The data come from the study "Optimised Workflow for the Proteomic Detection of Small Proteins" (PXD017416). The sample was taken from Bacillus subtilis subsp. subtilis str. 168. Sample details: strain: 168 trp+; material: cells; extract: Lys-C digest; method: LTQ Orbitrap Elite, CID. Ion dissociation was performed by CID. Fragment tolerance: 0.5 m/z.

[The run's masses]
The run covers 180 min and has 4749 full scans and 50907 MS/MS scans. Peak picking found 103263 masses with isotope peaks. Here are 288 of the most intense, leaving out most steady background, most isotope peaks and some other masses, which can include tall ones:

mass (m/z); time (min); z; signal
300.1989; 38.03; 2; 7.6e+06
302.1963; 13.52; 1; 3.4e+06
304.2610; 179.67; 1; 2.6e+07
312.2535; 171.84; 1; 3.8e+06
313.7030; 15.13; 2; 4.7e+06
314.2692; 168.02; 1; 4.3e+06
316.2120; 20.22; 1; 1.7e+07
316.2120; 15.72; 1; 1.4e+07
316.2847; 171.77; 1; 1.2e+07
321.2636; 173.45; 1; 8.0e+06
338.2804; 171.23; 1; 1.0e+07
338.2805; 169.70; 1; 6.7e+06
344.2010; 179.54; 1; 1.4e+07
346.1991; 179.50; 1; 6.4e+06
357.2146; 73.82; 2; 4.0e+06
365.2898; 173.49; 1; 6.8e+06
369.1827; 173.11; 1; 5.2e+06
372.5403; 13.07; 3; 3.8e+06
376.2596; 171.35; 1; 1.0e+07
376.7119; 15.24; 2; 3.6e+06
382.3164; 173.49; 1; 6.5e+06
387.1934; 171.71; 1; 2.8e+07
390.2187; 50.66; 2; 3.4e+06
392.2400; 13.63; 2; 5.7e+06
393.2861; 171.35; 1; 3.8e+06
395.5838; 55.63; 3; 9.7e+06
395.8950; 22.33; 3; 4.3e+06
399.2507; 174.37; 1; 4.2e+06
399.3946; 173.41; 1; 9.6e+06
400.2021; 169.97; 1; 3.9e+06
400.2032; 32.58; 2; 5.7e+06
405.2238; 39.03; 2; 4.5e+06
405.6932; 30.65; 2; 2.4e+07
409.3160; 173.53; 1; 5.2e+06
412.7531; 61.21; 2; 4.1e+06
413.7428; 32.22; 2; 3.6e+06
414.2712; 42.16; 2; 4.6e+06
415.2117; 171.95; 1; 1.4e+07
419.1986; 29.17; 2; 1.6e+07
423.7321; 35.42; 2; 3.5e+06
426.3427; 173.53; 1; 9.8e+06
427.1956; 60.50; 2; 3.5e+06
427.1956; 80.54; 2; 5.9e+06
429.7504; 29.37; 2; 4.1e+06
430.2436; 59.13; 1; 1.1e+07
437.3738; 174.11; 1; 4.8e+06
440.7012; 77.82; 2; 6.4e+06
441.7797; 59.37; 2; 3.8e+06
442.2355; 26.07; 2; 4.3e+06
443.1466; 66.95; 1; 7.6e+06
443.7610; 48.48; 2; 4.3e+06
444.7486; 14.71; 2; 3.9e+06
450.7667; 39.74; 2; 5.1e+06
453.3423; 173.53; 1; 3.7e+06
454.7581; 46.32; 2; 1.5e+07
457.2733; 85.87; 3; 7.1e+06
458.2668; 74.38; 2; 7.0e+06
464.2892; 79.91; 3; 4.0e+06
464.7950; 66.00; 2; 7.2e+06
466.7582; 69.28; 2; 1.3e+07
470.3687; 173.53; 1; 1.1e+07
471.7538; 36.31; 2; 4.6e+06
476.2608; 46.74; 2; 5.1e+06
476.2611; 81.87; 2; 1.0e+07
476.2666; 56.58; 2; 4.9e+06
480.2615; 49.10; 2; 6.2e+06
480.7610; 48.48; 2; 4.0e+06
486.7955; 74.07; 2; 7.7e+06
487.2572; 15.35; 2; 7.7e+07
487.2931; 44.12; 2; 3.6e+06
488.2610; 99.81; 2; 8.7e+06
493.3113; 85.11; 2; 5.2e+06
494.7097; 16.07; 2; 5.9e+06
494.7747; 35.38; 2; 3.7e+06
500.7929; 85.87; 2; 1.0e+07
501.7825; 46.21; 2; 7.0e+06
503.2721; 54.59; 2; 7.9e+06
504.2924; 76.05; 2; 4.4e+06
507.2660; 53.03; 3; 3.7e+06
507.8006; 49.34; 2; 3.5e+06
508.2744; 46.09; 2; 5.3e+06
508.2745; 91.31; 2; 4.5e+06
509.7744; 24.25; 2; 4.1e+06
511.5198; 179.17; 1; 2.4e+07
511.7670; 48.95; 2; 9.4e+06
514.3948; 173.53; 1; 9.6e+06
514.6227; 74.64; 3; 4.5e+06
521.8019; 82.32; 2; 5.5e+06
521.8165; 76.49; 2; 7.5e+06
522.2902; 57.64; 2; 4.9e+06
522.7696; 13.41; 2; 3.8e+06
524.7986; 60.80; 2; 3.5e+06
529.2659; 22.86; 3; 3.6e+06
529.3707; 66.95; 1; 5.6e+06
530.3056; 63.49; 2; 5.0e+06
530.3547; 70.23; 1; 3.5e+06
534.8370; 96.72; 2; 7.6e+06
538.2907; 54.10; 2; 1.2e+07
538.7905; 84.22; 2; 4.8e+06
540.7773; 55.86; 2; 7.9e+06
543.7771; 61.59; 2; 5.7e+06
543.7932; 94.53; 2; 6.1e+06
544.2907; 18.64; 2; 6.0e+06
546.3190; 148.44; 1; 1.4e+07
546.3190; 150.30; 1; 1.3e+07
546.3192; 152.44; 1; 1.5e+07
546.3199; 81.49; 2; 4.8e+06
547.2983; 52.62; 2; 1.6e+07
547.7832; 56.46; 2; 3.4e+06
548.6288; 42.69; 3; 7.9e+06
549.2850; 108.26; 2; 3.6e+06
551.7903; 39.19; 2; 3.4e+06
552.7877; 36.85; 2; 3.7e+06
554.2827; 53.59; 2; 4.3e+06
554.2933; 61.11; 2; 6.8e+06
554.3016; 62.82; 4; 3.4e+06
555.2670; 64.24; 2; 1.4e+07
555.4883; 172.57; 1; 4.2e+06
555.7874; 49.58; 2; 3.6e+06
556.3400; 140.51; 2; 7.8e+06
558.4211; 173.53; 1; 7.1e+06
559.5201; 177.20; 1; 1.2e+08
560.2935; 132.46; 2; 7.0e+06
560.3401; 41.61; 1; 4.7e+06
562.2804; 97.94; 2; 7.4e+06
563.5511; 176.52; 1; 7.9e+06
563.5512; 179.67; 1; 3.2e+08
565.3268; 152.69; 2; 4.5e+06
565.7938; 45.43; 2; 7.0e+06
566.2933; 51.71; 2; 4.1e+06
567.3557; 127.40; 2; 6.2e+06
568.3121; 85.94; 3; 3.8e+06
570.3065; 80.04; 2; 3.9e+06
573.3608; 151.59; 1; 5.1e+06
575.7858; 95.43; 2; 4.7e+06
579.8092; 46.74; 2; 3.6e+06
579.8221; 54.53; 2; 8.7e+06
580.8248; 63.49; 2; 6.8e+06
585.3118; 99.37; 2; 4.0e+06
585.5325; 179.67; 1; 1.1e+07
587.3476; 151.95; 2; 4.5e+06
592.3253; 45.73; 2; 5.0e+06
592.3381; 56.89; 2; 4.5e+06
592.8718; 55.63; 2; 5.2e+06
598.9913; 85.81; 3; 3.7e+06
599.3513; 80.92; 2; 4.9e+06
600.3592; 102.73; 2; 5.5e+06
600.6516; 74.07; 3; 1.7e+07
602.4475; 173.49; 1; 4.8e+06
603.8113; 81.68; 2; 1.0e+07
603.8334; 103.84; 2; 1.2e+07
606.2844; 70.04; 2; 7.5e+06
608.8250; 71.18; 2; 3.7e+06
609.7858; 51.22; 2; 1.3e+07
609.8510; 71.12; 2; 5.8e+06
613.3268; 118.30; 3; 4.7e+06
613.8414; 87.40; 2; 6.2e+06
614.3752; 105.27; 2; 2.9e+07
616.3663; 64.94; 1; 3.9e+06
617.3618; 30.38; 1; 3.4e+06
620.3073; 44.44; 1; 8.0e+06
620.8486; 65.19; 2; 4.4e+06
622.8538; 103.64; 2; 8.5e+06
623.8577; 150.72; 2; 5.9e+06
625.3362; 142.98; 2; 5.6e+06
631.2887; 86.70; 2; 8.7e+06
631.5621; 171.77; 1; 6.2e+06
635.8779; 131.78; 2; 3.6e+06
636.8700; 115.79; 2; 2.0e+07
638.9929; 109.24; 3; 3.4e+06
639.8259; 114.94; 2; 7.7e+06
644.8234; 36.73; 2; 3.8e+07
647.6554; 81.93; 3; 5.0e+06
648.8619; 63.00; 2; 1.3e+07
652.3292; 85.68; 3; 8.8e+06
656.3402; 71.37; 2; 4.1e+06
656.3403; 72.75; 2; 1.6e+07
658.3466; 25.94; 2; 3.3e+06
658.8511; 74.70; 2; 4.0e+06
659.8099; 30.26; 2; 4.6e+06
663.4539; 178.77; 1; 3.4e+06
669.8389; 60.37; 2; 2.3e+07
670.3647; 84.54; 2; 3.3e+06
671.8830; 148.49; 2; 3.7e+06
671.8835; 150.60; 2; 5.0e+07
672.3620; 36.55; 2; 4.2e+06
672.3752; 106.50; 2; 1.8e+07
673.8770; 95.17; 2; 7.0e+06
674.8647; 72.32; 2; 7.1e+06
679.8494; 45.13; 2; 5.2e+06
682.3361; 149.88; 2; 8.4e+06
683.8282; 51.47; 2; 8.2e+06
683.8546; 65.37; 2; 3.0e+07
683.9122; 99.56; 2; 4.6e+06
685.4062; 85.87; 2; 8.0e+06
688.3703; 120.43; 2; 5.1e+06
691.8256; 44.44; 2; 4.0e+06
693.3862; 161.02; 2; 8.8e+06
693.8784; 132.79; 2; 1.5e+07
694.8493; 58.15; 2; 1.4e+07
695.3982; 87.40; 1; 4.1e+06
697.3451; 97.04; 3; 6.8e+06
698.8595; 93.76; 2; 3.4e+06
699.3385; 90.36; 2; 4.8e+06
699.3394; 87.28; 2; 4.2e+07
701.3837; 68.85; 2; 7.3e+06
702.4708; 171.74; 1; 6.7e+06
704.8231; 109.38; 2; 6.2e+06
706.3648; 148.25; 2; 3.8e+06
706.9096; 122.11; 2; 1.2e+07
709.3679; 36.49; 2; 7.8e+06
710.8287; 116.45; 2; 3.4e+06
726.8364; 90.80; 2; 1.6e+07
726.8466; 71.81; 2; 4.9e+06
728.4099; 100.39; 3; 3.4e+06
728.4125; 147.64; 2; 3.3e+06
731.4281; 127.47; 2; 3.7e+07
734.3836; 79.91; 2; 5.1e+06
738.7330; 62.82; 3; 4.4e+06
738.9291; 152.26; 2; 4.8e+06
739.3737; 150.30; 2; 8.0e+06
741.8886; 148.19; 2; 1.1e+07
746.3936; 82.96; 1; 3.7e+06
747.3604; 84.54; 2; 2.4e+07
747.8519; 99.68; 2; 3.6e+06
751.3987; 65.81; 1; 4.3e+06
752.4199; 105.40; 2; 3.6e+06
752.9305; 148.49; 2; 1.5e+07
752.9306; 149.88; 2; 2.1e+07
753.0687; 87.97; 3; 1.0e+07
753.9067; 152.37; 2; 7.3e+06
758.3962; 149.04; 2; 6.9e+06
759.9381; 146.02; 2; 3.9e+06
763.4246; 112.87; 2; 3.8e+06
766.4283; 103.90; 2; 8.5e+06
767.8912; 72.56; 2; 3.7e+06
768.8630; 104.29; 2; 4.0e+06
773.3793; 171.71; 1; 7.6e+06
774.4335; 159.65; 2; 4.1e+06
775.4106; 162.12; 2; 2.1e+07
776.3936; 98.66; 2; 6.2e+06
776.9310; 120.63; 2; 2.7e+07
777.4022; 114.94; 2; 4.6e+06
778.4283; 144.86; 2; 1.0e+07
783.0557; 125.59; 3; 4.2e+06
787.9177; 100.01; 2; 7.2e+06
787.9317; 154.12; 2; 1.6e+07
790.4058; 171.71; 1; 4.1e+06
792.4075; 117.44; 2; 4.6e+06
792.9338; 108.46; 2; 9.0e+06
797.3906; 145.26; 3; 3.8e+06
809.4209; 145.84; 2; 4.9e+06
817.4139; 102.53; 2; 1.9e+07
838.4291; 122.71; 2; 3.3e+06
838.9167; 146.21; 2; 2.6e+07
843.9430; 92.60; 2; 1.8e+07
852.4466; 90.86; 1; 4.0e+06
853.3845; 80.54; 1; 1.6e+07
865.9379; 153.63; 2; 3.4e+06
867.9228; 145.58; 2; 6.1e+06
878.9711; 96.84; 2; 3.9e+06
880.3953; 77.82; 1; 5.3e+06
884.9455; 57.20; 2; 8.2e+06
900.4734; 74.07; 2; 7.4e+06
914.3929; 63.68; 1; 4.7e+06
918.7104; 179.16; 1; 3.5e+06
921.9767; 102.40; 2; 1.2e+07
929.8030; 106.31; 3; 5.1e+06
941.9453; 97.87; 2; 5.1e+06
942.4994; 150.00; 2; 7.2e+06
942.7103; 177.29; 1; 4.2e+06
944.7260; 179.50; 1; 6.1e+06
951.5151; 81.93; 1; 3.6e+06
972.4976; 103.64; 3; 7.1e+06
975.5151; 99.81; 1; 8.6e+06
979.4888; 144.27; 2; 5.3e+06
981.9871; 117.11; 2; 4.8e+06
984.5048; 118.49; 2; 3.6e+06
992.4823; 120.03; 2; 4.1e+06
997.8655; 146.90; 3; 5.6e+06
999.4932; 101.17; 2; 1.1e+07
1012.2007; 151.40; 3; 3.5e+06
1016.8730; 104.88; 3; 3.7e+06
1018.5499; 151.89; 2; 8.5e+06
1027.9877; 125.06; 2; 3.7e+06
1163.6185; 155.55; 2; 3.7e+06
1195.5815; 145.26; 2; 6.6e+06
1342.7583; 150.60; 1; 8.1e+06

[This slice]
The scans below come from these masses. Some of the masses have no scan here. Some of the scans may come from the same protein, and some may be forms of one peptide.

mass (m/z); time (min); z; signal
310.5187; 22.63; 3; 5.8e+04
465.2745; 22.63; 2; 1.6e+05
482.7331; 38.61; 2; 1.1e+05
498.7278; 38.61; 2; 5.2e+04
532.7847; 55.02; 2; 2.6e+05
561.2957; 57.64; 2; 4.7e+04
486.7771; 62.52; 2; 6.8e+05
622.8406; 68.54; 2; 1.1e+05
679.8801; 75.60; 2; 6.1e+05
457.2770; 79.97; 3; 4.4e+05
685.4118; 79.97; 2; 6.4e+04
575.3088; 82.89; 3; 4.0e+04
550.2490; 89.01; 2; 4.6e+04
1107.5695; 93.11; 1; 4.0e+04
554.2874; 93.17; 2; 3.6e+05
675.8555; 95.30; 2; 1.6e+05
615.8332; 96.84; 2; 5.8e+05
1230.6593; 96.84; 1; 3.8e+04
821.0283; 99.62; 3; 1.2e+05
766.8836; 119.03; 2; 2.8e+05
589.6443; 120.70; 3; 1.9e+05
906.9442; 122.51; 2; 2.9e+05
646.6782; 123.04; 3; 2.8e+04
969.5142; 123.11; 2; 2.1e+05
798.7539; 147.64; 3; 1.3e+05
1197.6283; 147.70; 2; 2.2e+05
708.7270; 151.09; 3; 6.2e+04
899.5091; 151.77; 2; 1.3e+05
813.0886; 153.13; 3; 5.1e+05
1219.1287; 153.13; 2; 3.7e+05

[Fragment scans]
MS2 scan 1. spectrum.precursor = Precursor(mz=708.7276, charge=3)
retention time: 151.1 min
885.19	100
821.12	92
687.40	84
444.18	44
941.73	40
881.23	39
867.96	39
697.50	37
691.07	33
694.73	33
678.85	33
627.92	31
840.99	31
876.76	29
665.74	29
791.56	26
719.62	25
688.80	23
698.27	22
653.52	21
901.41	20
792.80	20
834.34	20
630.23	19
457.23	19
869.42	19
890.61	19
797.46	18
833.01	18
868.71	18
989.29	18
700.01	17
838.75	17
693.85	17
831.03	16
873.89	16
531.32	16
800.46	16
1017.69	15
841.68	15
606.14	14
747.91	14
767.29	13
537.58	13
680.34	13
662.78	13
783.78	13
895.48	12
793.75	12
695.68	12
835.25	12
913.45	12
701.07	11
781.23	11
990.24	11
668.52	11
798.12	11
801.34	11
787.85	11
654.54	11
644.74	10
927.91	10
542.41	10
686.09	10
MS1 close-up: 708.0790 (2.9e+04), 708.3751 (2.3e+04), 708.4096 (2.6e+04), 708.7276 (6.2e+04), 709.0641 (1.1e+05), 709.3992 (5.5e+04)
Candidate peptides:
  (+43.01)-ATQITLNNALQLIGVSAPEK (confidence 35%)
From: Arginine--tRNA ligase (argS, P46906), if the peptide is right
Fragment assignments:
  687.40 y7
  444.18 y4
  840.99 b16²⁺
  719.62 b13²⁺
  630.23 y6
  457.23 b4
  797.46 b15²⁺
  531.32 y5
  800.46 y8
  747.91 b14²⁺
  913.45 y9
  542.41 b10²⁺

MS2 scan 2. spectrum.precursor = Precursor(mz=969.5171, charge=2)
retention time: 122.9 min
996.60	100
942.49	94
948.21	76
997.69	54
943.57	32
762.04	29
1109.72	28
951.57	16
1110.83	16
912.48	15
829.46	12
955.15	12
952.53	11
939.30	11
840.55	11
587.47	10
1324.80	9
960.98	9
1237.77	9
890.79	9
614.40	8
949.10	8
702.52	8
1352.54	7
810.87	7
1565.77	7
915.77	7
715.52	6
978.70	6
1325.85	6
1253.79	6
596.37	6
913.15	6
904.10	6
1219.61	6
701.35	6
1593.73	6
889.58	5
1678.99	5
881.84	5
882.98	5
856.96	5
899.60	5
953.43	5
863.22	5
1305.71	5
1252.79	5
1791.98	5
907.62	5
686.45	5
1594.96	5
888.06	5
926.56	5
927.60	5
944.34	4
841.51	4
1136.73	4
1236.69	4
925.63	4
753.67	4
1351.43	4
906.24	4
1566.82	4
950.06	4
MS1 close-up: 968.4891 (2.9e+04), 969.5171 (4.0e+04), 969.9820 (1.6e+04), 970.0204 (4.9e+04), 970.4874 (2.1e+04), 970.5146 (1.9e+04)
Candidate peptides:
  (+43.01)-AGLAEESQIPNVVLETPK (confidence 85%)
From: Arginine--tRNA ligase (argS, P46906)
Fragment assignments:
  996.60 y9
  942.49 b9
  997.69 y9 M+1
  943.57 b9 M+1
  1109.72 y10
  1110.83 y10 M+1
  912.48 y17²⁺
  829.46 b8
  587.47 y5
  1324.80 y12
  1237.77 y11
  614.40 b6
  978.70 y9-H2O
  1325.85 y12 M+1
  596.37 b6-H2O
  701.35 b7
  1593.73 b15
  899.60 y8
  1252.79 b12
  1791.98 b17
  686.45 y6
  925.63 b9-NH3

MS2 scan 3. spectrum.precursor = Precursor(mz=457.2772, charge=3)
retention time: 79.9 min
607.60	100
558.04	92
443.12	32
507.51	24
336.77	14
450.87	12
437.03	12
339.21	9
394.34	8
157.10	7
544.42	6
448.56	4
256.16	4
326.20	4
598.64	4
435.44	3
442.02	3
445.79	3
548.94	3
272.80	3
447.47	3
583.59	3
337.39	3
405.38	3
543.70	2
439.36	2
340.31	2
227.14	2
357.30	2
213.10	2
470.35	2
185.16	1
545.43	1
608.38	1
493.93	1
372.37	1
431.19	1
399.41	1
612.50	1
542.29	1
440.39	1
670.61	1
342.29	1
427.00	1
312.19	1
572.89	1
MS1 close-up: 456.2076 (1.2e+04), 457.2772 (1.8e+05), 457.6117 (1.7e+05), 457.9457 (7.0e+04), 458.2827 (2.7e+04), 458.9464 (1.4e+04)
Candidate peptides:
  (+43.01)-IVTLLDKPSGRK (confidence 85%)
From: Hypoxanthine-guanine phosphoribosyltransferase (hprT, P37472)
Fragment assignments:
  607.60 y11²⁺
  558.04 y10²⁺
  507.51 y9²⁺
  336.77 y6²⁺
  450.87 y8²⁺
  339.21 b3-H2O
  394.34 y7²⁺
  157.10 b1
  544.42 y5
  256.16 b2
  272.80 y5²⁺
  447.47 y4
  583.59 b5
  357.30 b3
  545.43 y5 M+1

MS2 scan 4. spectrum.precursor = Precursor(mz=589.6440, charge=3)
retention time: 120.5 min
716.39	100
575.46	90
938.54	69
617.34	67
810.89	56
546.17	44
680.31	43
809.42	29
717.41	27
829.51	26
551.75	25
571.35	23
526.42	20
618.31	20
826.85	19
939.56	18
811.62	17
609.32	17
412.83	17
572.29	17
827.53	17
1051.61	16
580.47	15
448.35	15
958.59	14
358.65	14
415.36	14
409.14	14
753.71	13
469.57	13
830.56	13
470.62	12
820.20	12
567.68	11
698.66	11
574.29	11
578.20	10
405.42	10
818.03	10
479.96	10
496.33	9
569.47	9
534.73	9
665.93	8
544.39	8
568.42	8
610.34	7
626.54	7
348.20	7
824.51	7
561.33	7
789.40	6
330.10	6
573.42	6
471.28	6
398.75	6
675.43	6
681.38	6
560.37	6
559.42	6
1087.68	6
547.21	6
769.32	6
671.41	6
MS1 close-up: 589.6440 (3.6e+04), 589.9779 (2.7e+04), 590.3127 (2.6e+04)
Candidate peptides:
  (+43.01)-APRQIAEEIVAHFDK (confidence 85%)
From: Arginine--tRNA ligase (argS, P46906)
Fragment assignments:
  716.39 y6
  938.54 b8
  617.34 y5
  810.89 b14²⁺
  546.17 y4
  680.31 b6 or b12²⁺
  809.42 b7
  717.41 y6 M+1
  829.51 y7
  526.42 b9²⁺
  618.31 y5 M+1
  826.85 y14²⁺
  939.56 b8 M+1
  609.32 b5
  1051.61 b9
  958.59 y8
  415.36 y7²⁺
  409.14 y3
  753.71 b13²⁺
  830.56 y7 M+1
  405.42 b7²⁺
  479.96 y8²⁺
  496.33 b4
  544.39 y9²⁺
  610.34 b5 M+1
  1087.68 y9
  547.21 y4 M+1

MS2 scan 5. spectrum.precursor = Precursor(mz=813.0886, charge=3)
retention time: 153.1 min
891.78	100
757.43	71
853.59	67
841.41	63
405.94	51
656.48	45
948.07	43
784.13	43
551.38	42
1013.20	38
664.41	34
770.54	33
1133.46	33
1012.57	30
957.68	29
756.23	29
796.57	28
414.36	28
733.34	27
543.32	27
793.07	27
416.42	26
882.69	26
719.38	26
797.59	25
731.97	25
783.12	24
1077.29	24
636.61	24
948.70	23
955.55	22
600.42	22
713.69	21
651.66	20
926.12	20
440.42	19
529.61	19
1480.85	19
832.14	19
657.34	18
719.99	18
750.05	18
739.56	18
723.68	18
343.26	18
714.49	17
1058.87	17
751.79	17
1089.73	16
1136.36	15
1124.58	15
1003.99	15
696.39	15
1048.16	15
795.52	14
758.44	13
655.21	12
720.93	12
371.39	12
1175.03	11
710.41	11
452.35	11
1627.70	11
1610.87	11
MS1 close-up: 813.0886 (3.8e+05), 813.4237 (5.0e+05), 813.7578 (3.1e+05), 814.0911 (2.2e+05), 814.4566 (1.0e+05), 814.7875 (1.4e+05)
Candidate peptides:
  (+43.01)-ELGAELTSEYQDTFPLAIGVLK (confidence 90%)
From: Hypoxanthine-guanine phosphoribosyltransferase (hprT, P37472)
Fragment assignments:
  891.78 y16²⁺
  757.43 b7
  841.41 y15²⁺
  405.94 y8²⁺
  656.48 b6
  948.07 y17²⁺
  1133.46 y21²⁺
  1012.57 y18²⁺
  957.68 y9
  414.36 b4
  733.34 y13²⁺
  543.32 b5
  416.42 y4
  882.69 y16-H2O²⁺
  731.97 b13-H2O²⁺
  600.42 y6
  713.69 y7
  651.66 y12²⁺
  1480.85 b13
  832.14 y15-H2O²⁺
  657.34 b6 M+1
  343.26 b3
  1058.87 y10
  1089.73 b20²⁺
  1048.16 y19²⁺
  758.44 b7 M+1
  1627.70 b14

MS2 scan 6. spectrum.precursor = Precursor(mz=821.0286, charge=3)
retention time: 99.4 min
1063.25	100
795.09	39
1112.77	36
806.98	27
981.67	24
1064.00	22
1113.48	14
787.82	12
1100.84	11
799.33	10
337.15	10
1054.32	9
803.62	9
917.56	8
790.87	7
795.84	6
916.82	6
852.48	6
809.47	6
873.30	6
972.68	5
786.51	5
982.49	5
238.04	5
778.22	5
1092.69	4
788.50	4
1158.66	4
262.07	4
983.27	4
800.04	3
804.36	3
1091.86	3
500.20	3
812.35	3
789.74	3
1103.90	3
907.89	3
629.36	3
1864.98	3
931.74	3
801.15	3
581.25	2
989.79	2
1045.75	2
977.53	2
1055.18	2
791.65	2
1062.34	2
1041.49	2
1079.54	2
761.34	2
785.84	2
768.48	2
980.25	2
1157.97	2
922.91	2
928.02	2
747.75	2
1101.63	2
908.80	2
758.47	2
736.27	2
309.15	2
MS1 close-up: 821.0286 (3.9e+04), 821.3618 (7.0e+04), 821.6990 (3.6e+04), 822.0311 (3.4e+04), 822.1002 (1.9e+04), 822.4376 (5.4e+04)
Candidate peptides:
  (+43.01)-GHVYEEDGATWFRSTTFGDDK (confidence 35%)
From: Arginine--tRNA ligase (argS, P46906), if the peptide is right
Fragment assignments:
  1063.25 y18²⁺
  795.09 y14²⁺
  1112.77 y19²⁺
  981.67 y17²⁺
  1100.84 b19²⁺
  337.15 b3
  1054.32 y18-H2O²⁺ or y18-NH3²⁺
  916.82 y16²⁺
  873.30 b7
  238.04 b2
  262.07 y2
  500.20 b4
  907.89 y16-H2O²⁺
  629.36 b5
  581.25 y5
  785.84 y14-H2O²⁺
  309.15 a3

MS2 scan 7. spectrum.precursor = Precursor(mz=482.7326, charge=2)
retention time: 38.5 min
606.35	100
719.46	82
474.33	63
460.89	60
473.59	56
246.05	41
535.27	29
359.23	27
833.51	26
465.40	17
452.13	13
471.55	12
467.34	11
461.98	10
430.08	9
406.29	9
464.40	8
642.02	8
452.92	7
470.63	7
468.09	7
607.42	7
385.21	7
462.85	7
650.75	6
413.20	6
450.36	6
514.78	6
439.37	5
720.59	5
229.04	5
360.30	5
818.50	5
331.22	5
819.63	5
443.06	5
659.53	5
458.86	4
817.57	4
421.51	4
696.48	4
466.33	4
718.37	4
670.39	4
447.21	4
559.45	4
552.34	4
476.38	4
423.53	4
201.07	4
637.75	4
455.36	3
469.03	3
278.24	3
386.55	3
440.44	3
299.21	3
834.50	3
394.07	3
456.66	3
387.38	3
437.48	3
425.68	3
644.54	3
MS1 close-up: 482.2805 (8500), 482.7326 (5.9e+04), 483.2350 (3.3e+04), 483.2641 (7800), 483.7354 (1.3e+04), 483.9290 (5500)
Candidate peptides:
  MNIAEQMK (confidence 99%)
From: Arginine--tRNA ligase (argS, P46906)
Fragment assignments:
  606.35 y5
  719.46 y6
  473.59 parent-H2O²⁺
  246.05 b2
  535.27 y4
  359.23 b3
  833.51 y7
  406.29 y3
  607.42 y5 M+1
  413.20 b4-NH3
  720.59 y6 M+1
  229.04 b2-NH3
  818.50 b7
  331.22 a3
  670.39 b6-NH3
  559.45 b5
  278.24 y2
  834.50 y7 M+1

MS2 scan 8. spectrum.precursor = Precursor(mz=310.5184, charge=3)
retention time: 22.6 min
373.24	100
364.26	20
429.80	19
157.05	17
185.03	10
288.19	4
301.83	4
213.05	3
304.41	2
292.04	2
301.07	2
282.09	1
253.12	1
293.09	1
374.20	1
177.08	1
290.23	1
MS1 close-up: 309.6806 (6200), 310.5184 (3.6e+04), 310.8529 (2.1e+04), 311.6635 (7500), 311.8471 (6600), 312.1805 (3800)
Candidate peptides:
  ALEALREK (confidence 85%)
From: Arginine--tRNA ligase (argS, P46906)
Fragment assignments:
  373.24 y6²⁺
  364.26 y6-H2O²⁺
  429.80 y7²⁺
  157.05 a2
  185.03 b2

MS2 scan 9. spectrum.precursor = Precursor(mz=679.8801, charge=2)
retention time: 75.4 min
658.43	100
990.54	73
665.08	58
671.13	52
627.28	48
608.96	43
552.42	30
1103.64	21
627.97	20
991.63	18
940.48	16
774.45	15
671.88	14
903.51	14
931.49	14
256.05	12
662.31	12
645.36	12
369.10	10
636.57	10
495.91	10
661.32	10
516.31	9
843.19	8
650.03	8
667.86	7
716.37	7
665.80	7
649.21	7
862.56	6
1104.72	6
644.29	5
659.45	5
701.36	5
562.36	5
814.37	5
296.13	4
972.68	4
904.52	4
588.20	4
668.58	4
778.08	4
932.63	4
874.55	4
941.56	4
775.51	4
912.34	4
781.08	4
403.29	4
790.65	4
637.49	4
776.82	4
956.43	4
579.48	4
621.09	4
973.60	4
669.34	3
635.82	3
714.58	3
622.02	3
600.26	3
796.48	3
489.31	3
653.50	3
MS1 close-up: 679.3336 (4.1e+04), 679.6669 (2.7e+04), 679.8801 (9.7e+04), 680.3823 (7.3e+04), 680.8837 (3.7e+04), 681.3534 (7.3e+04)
Candidate peptides:
  (+43.01)-VLISEEEIQKK (confidence 80%)
From: Hypoxanthine-guanine phosphoribosyltransferase (hprT, P37472), if the peptide is right
Fragment assignments:
  990.54 y8
  671.13 parent-H2O²⁺
  608.96 y10²⁺
  552.42 y9²⁺
  1103.64 y9
  991.63 y8 M+1
  774.45 y6
  903.51 y7
  256.05 b2
  645.36 y5
  369.10 b3
  495.91 y8²⁺
  516.31 y4
  843.19 b7
  1104.72 y9 M+1
  904.52 y7 M+1
  775.51 y6 M+1
  403.29 y3
  956.43 b8

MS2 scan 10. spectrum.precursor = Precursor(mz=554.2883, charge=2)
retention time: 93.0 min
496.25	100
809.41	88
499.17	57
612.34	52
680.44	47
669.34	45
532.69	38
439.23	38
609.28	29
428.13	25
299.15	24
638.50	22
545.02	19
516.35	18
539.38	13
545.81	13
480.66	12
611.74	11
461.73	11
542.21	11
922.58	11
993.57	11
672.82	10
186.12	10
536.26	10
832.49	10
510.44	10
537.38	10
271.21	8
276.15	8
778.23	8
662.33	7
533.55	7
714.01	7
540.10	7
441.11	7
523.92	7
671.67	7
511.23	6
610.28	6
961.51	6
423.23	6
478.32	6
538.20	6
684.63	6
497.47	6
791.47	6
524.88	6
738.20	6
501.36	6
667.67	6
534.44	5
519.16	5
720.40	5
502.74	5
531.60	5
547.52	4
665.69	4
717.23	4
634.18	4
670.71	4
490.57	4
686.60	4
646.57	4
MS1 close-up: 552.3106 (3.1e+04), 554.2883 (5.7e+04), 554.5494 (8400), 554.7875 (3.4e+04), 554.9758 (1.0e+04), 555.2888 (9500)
Candidate peptides:
  (+43.01)-AAIEALGYEK (confidence 90%)
From: Arginine--tRNA ligase (argS, P46906)
Fragment assignments:
  496.25 y4
  809.41 y7
  499.17 b5
  612.34 b6
  680.44 y6
  669.34 b7
  439.23 y3
  609.28 y5
  428.13 b4
  299.15 b3
  461.73 y8²⁺
  922.58 y8
  993.57 y9
  186.12 b2
  832.49 b8
  271.21 a3
  276.15 y2
  662.33 y6-H2O
  610.28 y5 M+1
  961.51 b9
  478.32 y4-H2O
  791.47 y7-H2O

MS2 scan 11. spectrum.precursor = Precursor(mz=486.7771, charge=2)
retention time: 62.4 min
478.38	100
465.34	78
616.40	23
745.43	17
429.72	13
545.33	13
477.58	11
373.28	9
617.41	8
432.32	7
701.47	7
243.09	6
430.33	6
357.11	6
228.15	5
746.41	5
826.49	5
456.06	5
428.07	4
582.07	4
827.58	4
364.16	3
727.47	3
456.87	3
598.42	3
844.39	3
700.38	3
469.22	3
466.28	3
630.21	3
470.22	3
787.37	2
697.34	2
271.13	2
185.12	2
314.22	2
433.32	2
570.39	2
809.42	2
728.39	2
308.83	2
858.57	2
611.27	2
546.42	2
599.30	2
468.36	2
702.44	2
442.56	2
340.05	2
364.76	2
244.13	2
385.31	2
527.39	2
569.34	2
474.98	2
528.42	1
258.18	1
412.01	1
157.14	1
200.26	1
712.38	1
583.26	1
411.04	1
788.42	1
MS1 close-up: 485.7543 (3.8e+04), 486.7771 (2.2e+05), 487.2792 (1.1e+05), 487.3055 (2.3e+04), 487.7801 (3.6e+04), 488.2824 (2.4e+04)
Against scan 8, the neutral mass is about 43.01 Da heavier. The peaks in common include scan 8's y6²⁺ and y7²⁺. Shifted by that mass: scan 8's b2 to 228.15.
Candidate peptides:
  (+43.01)-ALEALREK (confidence 85%)
From: Arginine--tRNA ligase (argS, P46906)
Fragment assignments:
  616.40 y5
  745.43 y6
  429.72 y7²⁺
  545.33 y4
  477.58 parent-H2O²⁺
  373.28 y6²⁺
  617.41 y5 M+1
  432.32 y3
  357.11 b3
  228.15 b2
  746.41 y6 M+1
  826.49 b7
  727.47 y6-H2O
  598.42 y5-H2O
  697.34 b6
  433.32 y3 M+1
  809.42 b7-NH3
  308.83 y5²⁺
  858.57 y7
  546.42 y4 M+1

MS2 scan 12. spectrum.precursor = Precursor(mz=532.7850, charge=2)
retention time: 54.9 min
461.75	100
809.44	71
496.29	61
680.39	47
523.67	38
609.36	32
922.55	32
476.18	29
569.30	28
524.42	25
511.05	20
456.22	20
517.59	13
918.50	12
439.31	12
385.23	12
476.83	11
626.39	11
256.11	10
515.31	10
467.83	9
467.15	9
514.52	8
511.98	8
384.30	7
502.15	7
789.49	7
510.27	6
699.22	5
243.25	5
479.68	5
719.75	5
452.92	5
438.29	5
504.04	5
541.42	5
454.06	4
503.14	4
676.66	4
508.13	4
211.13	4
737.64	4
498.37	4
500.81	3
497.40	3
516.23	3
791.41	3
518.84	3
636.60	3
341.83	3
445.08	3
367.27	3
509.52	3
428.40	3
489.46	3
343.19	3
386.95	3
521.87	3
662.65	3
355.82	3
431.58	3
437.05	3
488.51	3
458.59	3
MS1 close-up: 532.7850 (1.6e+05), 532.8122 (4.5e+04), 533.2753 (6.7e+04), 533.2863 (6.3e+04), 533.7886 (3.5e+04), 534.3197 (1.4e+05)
Against scan 10, this peptide measures about 43.01 Da lighter. The peaks in common include that scan's y3, y4, y5, y6, y7, y8 and y8²⁺. Shifted by that mass: that scan's b3 to 256.11, b4 to 385.23, b5 to 456.22, b6 to 569.30, b7 to 626.39.
Candidate peptides:
  AAIEALGYEK (confidence 99%)
From: Arginine--tRNA ligase (argS, P46906)
Fragment assignments:
  461.75 y8²⁺
  809.44 y7
  496.29 y4
  680.39 y6
  523.67 parent-H2O²⁺
  609.36 y5
  922.55 y8
  569.30 b6
  456.22 b5
  918.50 b9
  439.31 y3
  385.23 b4
  626.39 b7
  256.11 b3
  789.49 b8
  438.29 b5-H2O
  791.41 y7-H2O
  367.27 b4-H2O

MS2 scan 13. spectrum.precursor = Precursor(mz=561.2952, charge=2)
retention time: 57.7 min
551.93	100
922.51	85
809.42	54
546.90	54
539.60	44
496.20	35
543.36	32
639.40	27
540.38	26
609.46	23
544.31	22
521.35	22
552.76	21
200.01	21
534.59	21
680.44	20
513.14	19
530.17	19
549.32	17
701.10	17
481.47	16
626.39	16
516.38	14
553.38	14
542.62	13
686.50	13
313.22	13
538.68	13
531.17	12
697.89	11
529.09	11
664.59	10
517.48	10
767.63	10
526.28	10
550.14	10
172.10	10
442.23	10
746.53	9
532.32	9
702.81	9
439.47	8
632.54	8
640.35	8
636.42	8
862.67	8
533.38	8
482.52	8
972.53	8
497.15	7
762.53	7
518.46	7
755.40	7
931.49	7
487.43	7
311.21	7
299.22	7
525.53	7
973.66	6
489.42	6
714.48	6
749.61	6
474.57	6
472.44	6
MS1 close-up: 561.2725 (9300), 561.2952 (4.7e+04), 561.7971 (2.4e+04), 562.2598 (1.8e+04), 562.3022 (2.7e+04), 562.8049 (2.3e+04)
Relative to scan 12, the neutral mass is about 57.02 Da heavier. Shared peaks include that scan's y3, y4, y5, y6, y7 and y8. Moved by the same mass: scan 12's b3 to 313.22, b4 to 442.23, b5 to 513.14, b6 to 626.39.
Candidate peptides:
  (+57.02)-AAIEALGYEK (confidence 70%)
From: Arginine--tRNA ligase (argS, P46906), if the peptide is right
Fragment assignments:
  551.93 parent-H2O²⁺
  922.51 y8
  809.42 y7
  496.20 y4
  609.46 y5
  200.01 b2
  680.44 y6
  513.14 b5
  626.39 b6
  313.22 b3
  172.10 a2
  442.23 b4
  439.47 y3
  497.15 y4 M+1

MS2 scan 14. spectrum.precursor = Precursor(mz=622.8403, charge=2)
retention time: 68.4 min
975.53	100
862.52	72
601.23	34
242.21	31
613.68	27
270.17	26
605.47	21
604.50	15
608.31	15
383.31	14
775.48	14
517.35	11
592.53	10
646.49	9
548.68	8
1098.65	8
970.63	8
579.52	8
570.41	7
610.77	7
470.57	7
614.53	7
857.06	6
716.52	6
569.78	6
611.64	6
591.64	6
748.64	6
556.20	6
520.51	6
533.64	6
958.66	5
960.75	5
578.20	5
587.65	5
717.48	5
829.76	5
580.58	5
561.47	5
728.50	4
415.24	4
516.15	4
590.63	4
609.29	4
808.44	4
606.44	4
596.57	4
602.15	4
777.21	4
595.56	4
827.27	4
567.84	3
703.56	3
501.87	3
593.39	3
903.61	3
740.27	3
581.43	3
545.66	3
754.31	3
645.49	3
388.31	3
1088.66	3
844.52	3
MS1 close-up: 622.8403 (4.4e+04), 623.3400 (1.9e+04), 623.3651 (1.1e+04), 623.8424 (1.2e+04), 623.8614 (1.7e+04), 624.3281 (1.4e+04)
Candidate peptides:
  (+57.02)-VLISEEEIQK (confidence 85%)
From: Hypoxanthine-guanine phosphoribosyltransferase (hprT, P37472)
Fragment assignments:
  975.53 y8
  862.52 y7
  242.21 a2
  613.68 parent-H2O²⁺
  270.17 b2
  383.31 b3
  775.48 y6
  517.35 y4
  646.49 y5
  1098.65 b9
  970.63 b8
  728.50 b6
  388.31 y3
  1088.66 y9
  844.52 y7-H2O

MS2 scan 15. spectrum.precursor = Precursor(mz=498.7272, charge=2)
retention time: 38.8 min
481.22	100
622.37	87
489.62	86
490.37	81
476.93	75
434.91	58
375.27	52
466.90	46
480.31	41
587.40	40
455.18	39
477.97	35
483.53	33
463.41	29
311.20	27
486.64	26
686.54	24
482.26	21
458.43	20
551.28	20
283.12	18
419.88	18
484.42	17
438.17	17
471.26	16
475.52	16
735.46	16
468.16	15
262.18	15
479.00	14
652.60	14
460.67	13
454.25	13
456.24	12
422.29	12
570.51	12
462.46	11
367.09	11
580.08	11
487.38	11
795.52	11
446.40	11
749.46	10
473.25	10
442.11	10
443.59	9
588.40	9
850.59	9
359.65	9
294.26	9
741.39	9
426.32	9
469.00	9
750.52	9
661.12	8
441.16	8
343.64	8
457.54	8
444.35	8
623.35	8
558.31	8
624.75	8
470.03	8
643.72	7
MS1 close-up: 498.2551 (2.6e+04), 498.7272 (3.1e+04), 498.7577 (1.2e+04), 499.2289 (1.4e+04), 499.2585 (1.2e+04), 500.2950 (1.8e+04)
Candidate peptides:
  M(+15.99)NIAEQM(+15.99)K (confidence 95%)
From: Arginine--tRNA ligase (argS, P46906)
Fragment assignments:
  622.37 y5
  489.62 parent-H2O²⁺
  375.27 b3
  551.28 y4
  735.46 y6
  262.18 b2
  422.29 y3
  446.40 b4
  850.59 b7
  294.26 y2
  623.35 y5 M+1
  558.31 b5-NH3

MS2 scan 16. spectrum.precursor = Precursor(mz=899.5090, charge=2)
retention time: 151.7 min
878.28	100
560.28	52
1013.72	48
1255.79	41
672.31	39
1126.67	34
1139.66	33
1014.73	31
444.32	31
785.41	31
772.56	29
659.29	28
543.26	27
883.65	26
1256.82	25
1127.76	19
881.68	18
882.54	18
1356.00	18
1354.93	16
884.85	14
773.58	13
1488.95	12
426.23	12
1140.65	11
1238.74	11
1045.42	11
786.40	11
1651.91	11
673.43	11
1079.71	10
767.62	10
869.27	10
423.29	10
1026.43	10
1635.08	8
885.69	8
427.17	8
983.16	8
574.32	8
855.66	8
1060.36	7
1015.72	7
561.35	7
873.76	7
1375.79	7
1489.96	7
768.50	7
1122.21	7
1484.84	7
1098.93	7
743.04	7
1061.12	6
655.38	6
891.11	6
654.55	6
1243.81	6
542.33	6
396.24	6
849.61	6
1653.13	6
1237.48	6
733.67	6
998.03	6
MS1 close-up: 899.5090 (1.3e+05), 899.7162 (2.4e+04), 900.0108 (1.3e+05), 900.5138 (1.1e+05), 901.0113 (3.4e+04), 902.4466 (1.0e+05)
Candidate peptides:
  (+43.01)-GTLEVEIIQLVHLYK (confidence 75%)
From: Arginine--tRNA ligase (argS, P46906), if the peptide is right
Fragment assignments:
  560.28 y4
  1013.72 y8
  1255.79 y10
  672.31 b6
  1126.67 y9
  1139.66 b10
  1014.73 y8 M+1
  444.32 b4
  785.41 b7
  772.56 y6
  659.29 y5
  543.26 b5
  883.65 y7-NH3
  1256.82 y10 M+1
  1127.76 y9 M+1
  1354.93 y11
  884.85 y7-NH3 M+1
  773.58 y6 M+1
  1488.95 b13
  426.23 b4-H2O
  1140.65 b10 M+1
  1238.74 b11
  786.40 b7 M+1
  1651.91 b14
  673.43 b6 M+1
  423.29 y3
  1026.43 b9
  561.35 y4 M+1
  1375.79 b12
  1489.96 b13 M+1
  655.38 b6-NH3
  542.33 y4-H2O
  849.61 y14²⁺
  733.67 y12-H2O²⁺

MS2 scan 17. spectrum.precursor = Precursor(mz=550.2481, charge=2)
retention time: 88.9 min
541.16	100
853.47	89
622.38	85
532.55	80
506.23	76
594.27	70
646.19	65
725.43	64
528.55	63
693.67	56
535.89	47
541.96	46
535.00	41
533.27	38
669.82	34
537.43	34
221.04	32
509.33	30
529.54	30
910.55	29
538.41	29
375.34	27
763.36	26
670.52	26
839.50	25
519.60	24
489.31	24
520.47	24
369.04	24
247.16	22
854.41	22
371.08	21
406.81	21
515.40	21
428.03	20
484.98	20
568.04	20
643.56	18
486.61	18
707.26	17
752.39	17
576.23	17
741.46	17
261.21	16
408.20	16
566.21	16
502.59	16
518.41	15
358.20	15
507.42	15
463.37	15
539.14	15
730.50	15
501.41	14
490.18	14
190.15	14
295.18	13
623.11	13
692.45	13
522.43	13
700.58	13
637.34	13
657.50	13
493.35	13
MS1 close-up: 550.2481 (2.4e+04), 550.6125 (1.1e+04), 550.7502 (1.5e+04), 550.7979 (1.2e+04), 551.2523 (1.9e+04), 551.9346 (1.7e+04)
Candidate peptides: not identified

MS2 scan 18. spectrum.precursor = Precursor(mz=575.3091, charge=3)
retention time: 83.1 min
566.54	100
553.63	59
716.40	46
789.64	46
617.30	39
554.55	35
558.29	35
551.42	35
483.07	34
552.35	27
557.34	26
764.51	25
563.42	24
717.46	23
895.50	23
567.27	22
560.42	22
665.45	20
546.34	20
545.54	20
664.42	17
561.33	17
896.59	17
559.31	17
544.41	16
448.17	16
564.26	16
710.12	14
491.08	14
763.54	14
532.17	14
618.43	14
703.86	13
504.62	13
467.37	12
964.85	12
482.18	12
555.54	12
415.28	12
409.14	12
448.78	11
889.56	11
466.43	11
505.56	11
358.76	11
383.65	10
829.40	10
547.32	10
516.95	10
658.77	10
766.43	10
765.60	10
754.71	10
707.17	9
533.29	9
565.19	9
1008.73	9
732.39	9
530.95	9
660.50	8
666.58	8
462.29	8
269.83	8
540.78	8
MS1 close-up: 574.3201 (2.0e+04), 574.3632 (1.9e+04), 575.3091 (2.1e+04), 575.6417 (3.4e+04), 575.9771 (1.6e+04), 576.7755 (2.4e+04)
Against scan 4, this peptide measures about 43.00 Da lighter. Shared peaks include that scan's y3, y4, y5, y6, y7, y7²⁺ and y9²⁺. Shifted by that mass, divided by the ion's charge: that scan's b5 to 566.54, b7 to 766.43, b7²⁺ to 383.65, b8 to 895.50, b13²⁺ to 732.39.
Candidate peptides:
  APRQIAEEIVAHFDK (confidence 99%)
From: Arginine--tRNA ligase (argS, P46906)
Fragment assignments:
  566.54 b5
  716.40 y6
  789.64 b14²⁺
  617.30 y5
  717.46 y6 M+1
  895.50 b8
  546.34 y4
  896.59 b8 M+1
  544.41 y9²⁺
  448.17 b8²⁺
  618.43 y5 M+1
  415.28 y7²⁺
  409.14 y3
  358.76 y6²⁺
  383.65 b7²⁺
  829.40 y7
  766.43 b7
  732.39 b13²⁺

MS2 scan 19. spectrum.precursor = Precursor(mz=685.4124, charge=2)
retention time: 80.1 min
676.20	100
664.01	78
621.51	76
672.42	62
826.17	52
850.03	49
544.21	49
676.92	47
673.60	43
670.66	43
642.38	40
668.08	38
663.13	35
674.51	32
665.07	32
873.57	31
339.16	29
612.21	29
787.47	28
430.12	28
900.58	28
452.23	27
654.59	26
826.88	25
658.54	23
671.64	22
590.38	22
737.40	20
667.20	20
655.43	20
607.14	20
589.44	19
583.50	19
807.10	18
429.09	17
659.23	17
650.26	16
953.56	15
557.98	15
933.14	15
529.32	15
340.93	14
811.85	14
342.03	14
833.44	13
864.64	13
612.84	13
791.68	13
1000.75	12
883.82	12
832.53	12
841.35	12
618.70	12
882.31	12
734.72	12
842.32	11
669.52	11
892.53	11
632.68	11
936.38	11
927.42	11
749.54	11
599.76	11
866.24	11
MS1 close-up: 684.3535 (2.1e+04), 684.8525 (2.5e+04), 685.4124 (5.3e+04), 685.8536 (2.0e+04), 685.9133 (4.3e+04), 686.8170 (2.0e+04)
Same neutral mass as scan 3, in a different charge state and at about the same time. The peaks in common include that scan's b5, y5 and y10²⁺.
Candidate peptides:
  (+43.01)-IVTLLDKPSGRK (confidence 85%)
From: Hypoxanthine-guanine phosphoribosyltransferase (hprT, P37472)
Fragment assignments:
  676.20 parent-H2O²⁺
  672.42 y6
  544.21 y5
  339.16 b3-H2O
  787.47 y7
  900.58 y8
  452.23 b4-H2O
  583.50 b5
  557.98 y10²⁺

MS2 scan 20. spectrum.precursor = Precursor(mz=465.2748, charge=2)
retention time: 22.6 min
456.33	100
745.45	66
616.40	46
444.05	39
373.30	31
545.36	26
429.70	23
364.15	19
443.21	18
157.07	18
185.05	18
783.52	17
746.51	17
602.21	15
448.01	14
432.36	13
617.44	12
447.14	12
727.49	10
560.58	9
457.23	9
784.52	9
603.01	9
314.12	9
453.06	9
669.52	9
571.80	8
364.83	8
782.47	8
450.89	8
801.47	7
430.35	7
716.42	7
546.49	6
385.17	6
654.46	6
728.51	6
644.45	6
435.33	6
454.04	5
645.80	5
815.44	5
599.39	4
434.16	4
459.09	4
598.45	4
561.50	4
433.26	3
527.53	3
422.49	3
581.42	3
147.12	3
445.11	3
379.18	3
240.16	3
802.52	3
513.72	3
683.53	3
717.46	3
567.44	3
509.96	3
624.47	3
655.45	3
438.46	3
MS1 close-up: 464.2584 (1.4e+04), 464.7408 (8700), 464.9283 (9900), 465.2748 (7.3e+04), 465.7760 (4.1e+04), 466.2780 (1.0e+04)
Same neutral mass as scan 8, in a different charge state and at about the same time. Shared peaks include that scan's b2, y6²⁺ and y7²⁺.
Candidate peptides:
  ALEALREK (confidence 99%)
From: Arginine--tRNA ligase (argS, P46906)
Fragment assignments:
  456.33 parent-H2O²⁺
  745.45 y6
  616.40 y5
  373.30 y6²⁺
  545.36 y4
  429.70 y7²⁺
  157.07 a2
  185.05 b2
  783.52 b7
  746.51 y6 M+1
  432.36 y3
  617.44 y5 M+1
  727.49 y6-H2O
  784.52 b7 M+1
  314.12 b3
  546.49 y4 M+1
  385.17 b4
  654.46 b6
  599.39 y5-NH3
  598.45 y5-H2O
  433.26 y3 M+1
  147.12 y1
  655.45 b6 M+1

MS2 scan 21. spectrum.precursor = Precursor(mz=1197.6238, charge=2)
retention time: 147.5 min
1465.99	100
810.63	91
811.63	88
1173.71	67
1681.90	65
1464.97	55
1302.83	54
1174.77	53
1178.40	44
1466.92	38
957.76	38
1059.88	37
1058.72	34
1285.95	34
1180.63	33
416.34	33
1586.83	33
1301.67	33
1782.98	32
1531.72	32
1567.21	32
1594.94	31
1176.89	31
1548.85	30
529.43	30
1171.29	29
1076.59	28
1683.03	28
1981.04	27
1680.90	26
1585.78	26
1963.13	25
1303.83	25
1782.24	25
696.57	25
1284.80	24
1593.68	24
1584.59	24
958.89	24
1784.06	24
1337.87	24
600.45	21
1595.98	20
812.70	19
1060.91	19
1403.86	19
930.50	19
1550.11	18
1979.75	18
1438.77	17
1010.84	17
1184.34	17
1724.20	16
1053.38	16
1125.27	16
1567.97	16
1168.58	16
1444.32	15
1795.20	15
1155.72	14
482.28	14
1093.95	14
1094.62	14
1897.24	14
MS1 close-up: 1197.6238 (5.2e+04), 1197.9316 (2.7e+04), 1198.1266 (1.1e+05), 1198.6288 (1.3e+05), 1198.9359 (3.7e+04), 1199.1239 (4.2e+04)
Relative to scan 5, this peptide measures about 43.01 Da lighter. The peaks in common include scan 5's y4, y6, y9 and y10.
Candidate peptides:
  ELGAELTSEYQDTFPLAIGVLK (confidence 99%)
From: Hypoxanthine-guanine phosphoribosyltransferase (hprT, P37472)
Fragment assignments:
  810.63 y8
  1173.71 y11
  1681.90 b15
  1464.97 y13
  1174.77 y11 M+1
  957.76 y9
  1058.72 y10
  416.34 y4
  1301.67 y12
  529.43 y5
  1076.59 y20²⁺
  1683.03 b15 M+1
  1680.90 y15
  696.57 y7-NH3 or b7-H2O
  1284.80 y12-NH3
  958.89 y9 M+1
  600.45 y6
  930.50 b9
  1155.72 y11-H2O
  482.28 b5-H2O

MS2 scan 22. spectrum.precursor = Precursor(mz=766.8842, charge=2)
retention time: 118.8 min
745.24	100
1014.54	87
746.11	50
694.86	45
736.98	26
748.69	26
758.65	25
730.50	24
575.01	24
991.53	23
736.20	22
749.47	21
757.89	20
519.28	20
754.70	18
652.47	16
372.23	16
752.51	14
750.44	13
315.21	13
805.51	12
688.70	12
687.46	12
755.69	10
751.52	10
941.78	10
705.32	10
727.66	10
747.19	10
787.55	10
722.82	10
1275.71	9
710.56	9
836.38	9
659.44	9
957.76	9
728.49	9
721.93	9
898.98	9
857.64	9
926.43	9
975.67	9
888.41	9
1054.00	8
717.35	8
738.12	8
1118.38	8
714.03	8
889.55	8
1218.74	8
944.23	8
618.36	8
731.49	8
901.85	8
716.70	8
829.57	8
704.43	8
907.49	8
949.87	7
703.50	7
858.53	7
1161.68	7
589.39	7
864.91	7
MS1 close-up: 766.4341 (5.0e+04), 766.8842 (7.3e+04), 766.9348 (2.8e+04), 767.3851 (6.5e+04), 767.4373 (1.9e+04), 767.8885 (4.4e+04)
Candidate peptides:
  (+43.01)-TIGGFPEAVAEAAEK (confidence 90%)
From: Arginine--tRNA ligase (argS, P46906)
Fragment assignments:
  745.24 b7
  1014.54 y10
  746.11 b7 M+1
  694.86 y14²⁺
  757.89 parent-H2O²⁺
  519.28 b5
  372.23 b4
  315.21 b3
  1275.71 y13
  717.35 y7
  1218.74 y12
  618.36 y6
  1161.68 y11

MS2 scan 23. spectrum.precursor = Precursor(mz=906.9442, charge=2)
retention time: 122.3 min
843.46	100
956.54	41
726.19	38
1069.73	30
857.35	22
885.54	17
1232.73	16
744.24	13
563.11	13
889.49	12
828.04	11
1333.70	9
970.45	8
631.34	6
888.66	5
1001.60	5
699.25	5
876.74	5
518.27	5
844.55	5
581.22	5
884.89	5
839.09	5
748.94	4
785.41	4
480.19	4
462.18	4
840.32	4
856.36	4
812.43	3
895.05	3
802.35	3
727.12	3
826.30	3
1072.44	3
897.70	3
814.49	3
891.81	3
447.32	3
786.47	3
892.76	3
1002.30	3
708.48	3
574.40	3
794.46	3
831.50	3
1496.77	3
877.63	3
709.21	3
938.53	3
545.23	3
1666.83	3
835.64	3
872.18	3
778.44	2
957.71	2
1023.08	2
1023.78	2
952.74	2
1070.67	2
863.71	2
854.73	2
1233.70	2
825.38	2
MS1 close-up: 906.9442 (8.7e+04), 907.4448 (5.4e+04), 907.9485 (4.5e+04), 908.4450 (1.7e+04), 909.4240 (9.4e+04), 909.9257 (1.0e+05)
Candidate peptides:
  (+43.01)-DGTYTYLLPDIAYHK (confidence 90%)
From: Arginine--tRNA ligase (argS, P46906)
Fragment assignments:
  843.46 y7
  956.54 y8
  726.19 b6-H2O
  1069.73 y9
  857.35 b7
  1232.73 y10
  744.24 b6
  563.11 b5-H2O
  828.04 y14²⁺
  1333.70 y11
  970.45 b8
  631.34 y5
  518.27 y4
  844.55 y7 M+1
  581.22 b5
  748.94 y12²⁺
  480.19 b4
  462.18 b4-H2O
  727.12 b6-H2O M+1
  447.32 y3
  1496.77 y12
  938.53 y8-H2O
  1666.83 b14
  957.71 y8 M+1
  1070.67 y9 M+1
  1233.70 y10 M+1
  825.38 y7-H2O

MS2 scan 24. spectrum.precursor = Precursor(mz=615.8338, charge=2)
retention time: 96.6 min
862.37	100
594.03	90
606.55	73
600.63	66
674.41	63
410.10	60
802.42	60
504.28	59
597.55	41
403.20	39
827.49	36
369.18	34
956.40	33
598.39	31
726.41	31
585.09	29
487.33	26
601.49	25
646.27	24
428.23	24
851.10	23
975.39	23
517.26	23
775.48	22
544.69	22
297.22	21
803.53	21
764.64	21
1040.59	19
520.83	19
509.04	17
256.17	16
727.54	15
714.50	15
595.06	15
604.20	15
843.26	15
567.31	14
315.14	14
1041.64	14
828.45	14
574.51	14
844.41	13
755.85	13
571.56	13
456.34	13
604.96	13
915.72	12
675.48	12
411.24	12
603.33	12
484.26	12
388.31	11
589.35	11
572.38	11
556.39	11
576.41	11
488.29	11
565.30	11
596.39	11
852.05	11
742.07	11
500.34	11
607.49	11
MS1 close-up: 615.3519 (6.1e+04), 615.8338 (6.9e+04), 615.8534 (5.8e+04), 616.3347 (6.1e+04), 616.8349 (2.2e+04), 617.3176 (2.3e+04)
Against scan 14, the neutral mass is about 14.01 Da lighter. Recurring here: that scan's y4, y5, y7 and y8. Moved by the same mass: scan 14's b2 to 256.17, b3 to 369.18, b8 to 956.40.
Candidate peptides:
  (+43.01)-VLISEEEIQK (confidence 85%)
From: Hypoxanthine-guanine phosphoribosyltransferase (hprT, P37472)
Fragment assignments:
  862.37 y7
  606.55 parent-H2O²⁺
  369.18 b3
  956.40 b8
  646.27 y5
  428.23 a4
  975.39 y8
  517.26 y4
  544.69 y9²⁺
  256.17 b2
  843.26 b7
  567.31 b5-H2O
  456.34 b4
  388.31 y3 or y6²⁺

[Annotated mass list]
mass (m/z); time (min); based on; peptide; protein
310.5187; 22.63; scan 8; ALEALREK; argS
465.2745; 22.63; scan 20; ALEALREK; argS
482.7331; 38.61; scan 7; MNIAEQMK; argS
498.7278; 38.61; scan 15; M(+15.99)NIAEQM(+15.99)K; argS
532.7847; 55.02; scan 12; AAIEALGYEK; argS
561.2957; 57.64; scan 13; (+57.02)-AAIEALGYEK (uncertain); argS, if the peptide is right
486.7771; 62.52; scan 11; (+43.01)-ALEALREK; argS
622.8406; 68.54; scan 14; (+57.02)-VLISEEEIQK; hprT
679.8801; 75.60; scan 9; (+43.01)-VLISEEEIQKK (uncertain); hprT, if the peptide is right
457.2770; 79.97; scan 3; (+43.01)-IVTLLDKPSGRK; hprT
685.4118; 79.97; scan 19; (+43.01)-IVTLLDKPSGRK; hprT
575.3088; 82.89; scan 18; APRQIAEEIVAHFDK; argS
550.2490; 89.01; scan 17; unassigned; -
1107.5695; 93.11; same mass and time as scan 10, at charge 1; (+43.01)-AAIEALGYEK; argS
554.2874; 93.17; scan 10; (+43.01)-AAIEALGYEK; argS
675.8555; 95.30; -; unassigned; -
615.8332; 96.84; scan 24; (+43.01)-VLISEEEIQK; hprT
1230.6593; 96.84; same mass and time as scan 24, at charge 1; (+43.01)-VLISEEEIQK; hprT
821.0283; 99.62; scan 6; (+43.01)-GHVYEEDGATWFRSTTFGDDK (only a guess); argS, if the peptide is right
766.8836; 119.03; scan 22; (+43.01)-TIGGFPEAVAEAAEK; argS
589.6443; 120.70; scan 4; (+43.01)-APRQIAEEIVAHFDK; argS
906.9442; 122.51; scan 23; (+43.01)-DGTYTYLLPDIAYHK; argS
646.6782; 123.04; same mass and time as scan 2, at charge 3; (+43.01)-AGLAEESQIPNVVLETPK; argS
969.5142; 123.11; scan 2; (+43.01)-AGLAEESQIPNVVLETPK; argS
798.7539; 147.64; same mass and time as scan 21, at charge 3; ELGAELTSEYQDTFPLAIGVLK; hprT
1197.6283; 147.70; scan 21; ELGAELTSEYQDTFPLAIGVLK; hprT
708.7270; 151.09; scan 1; (+43.01)-ATQITLNNALQLIGVSAPEK (only a guess); argS, if the peptide is right
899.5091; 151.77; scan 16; (+43.01)-GTLEVEIIQLVHLYK (uncertain); argS, if the peptide is right
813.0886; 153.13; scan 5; (+43.01)-ELGAELTSEYQDTFPLAIGVLK; hprT
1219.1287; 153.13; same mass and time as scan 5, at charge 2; (+43.01)-ELGAELTSEYQDTFPLAIGVLK; hprT

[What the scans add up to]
- Scans 2, 4, 7, 8, 10, 11, 12, 15, 18, 20, 22 and 23: 7 peptides of Arginine--tRNA ligase (argS, P46906). These scans cover residues 1-8, 22-39, 61-75, 275-282, 311-325, 352-361 and 478-492 of its 556 residues. Scans 1, 6, 13 and 16 may belong here too.
- Scans 3, 5, 14, 19, 21 and 24: 3 peptides of Hypoxanthine-guanine phosphoribosyltransferase (hprT, P37472). These scans cover residues 9-18, 22-43 and 125-136 of its 180 residues. Scan 9 may belong here too.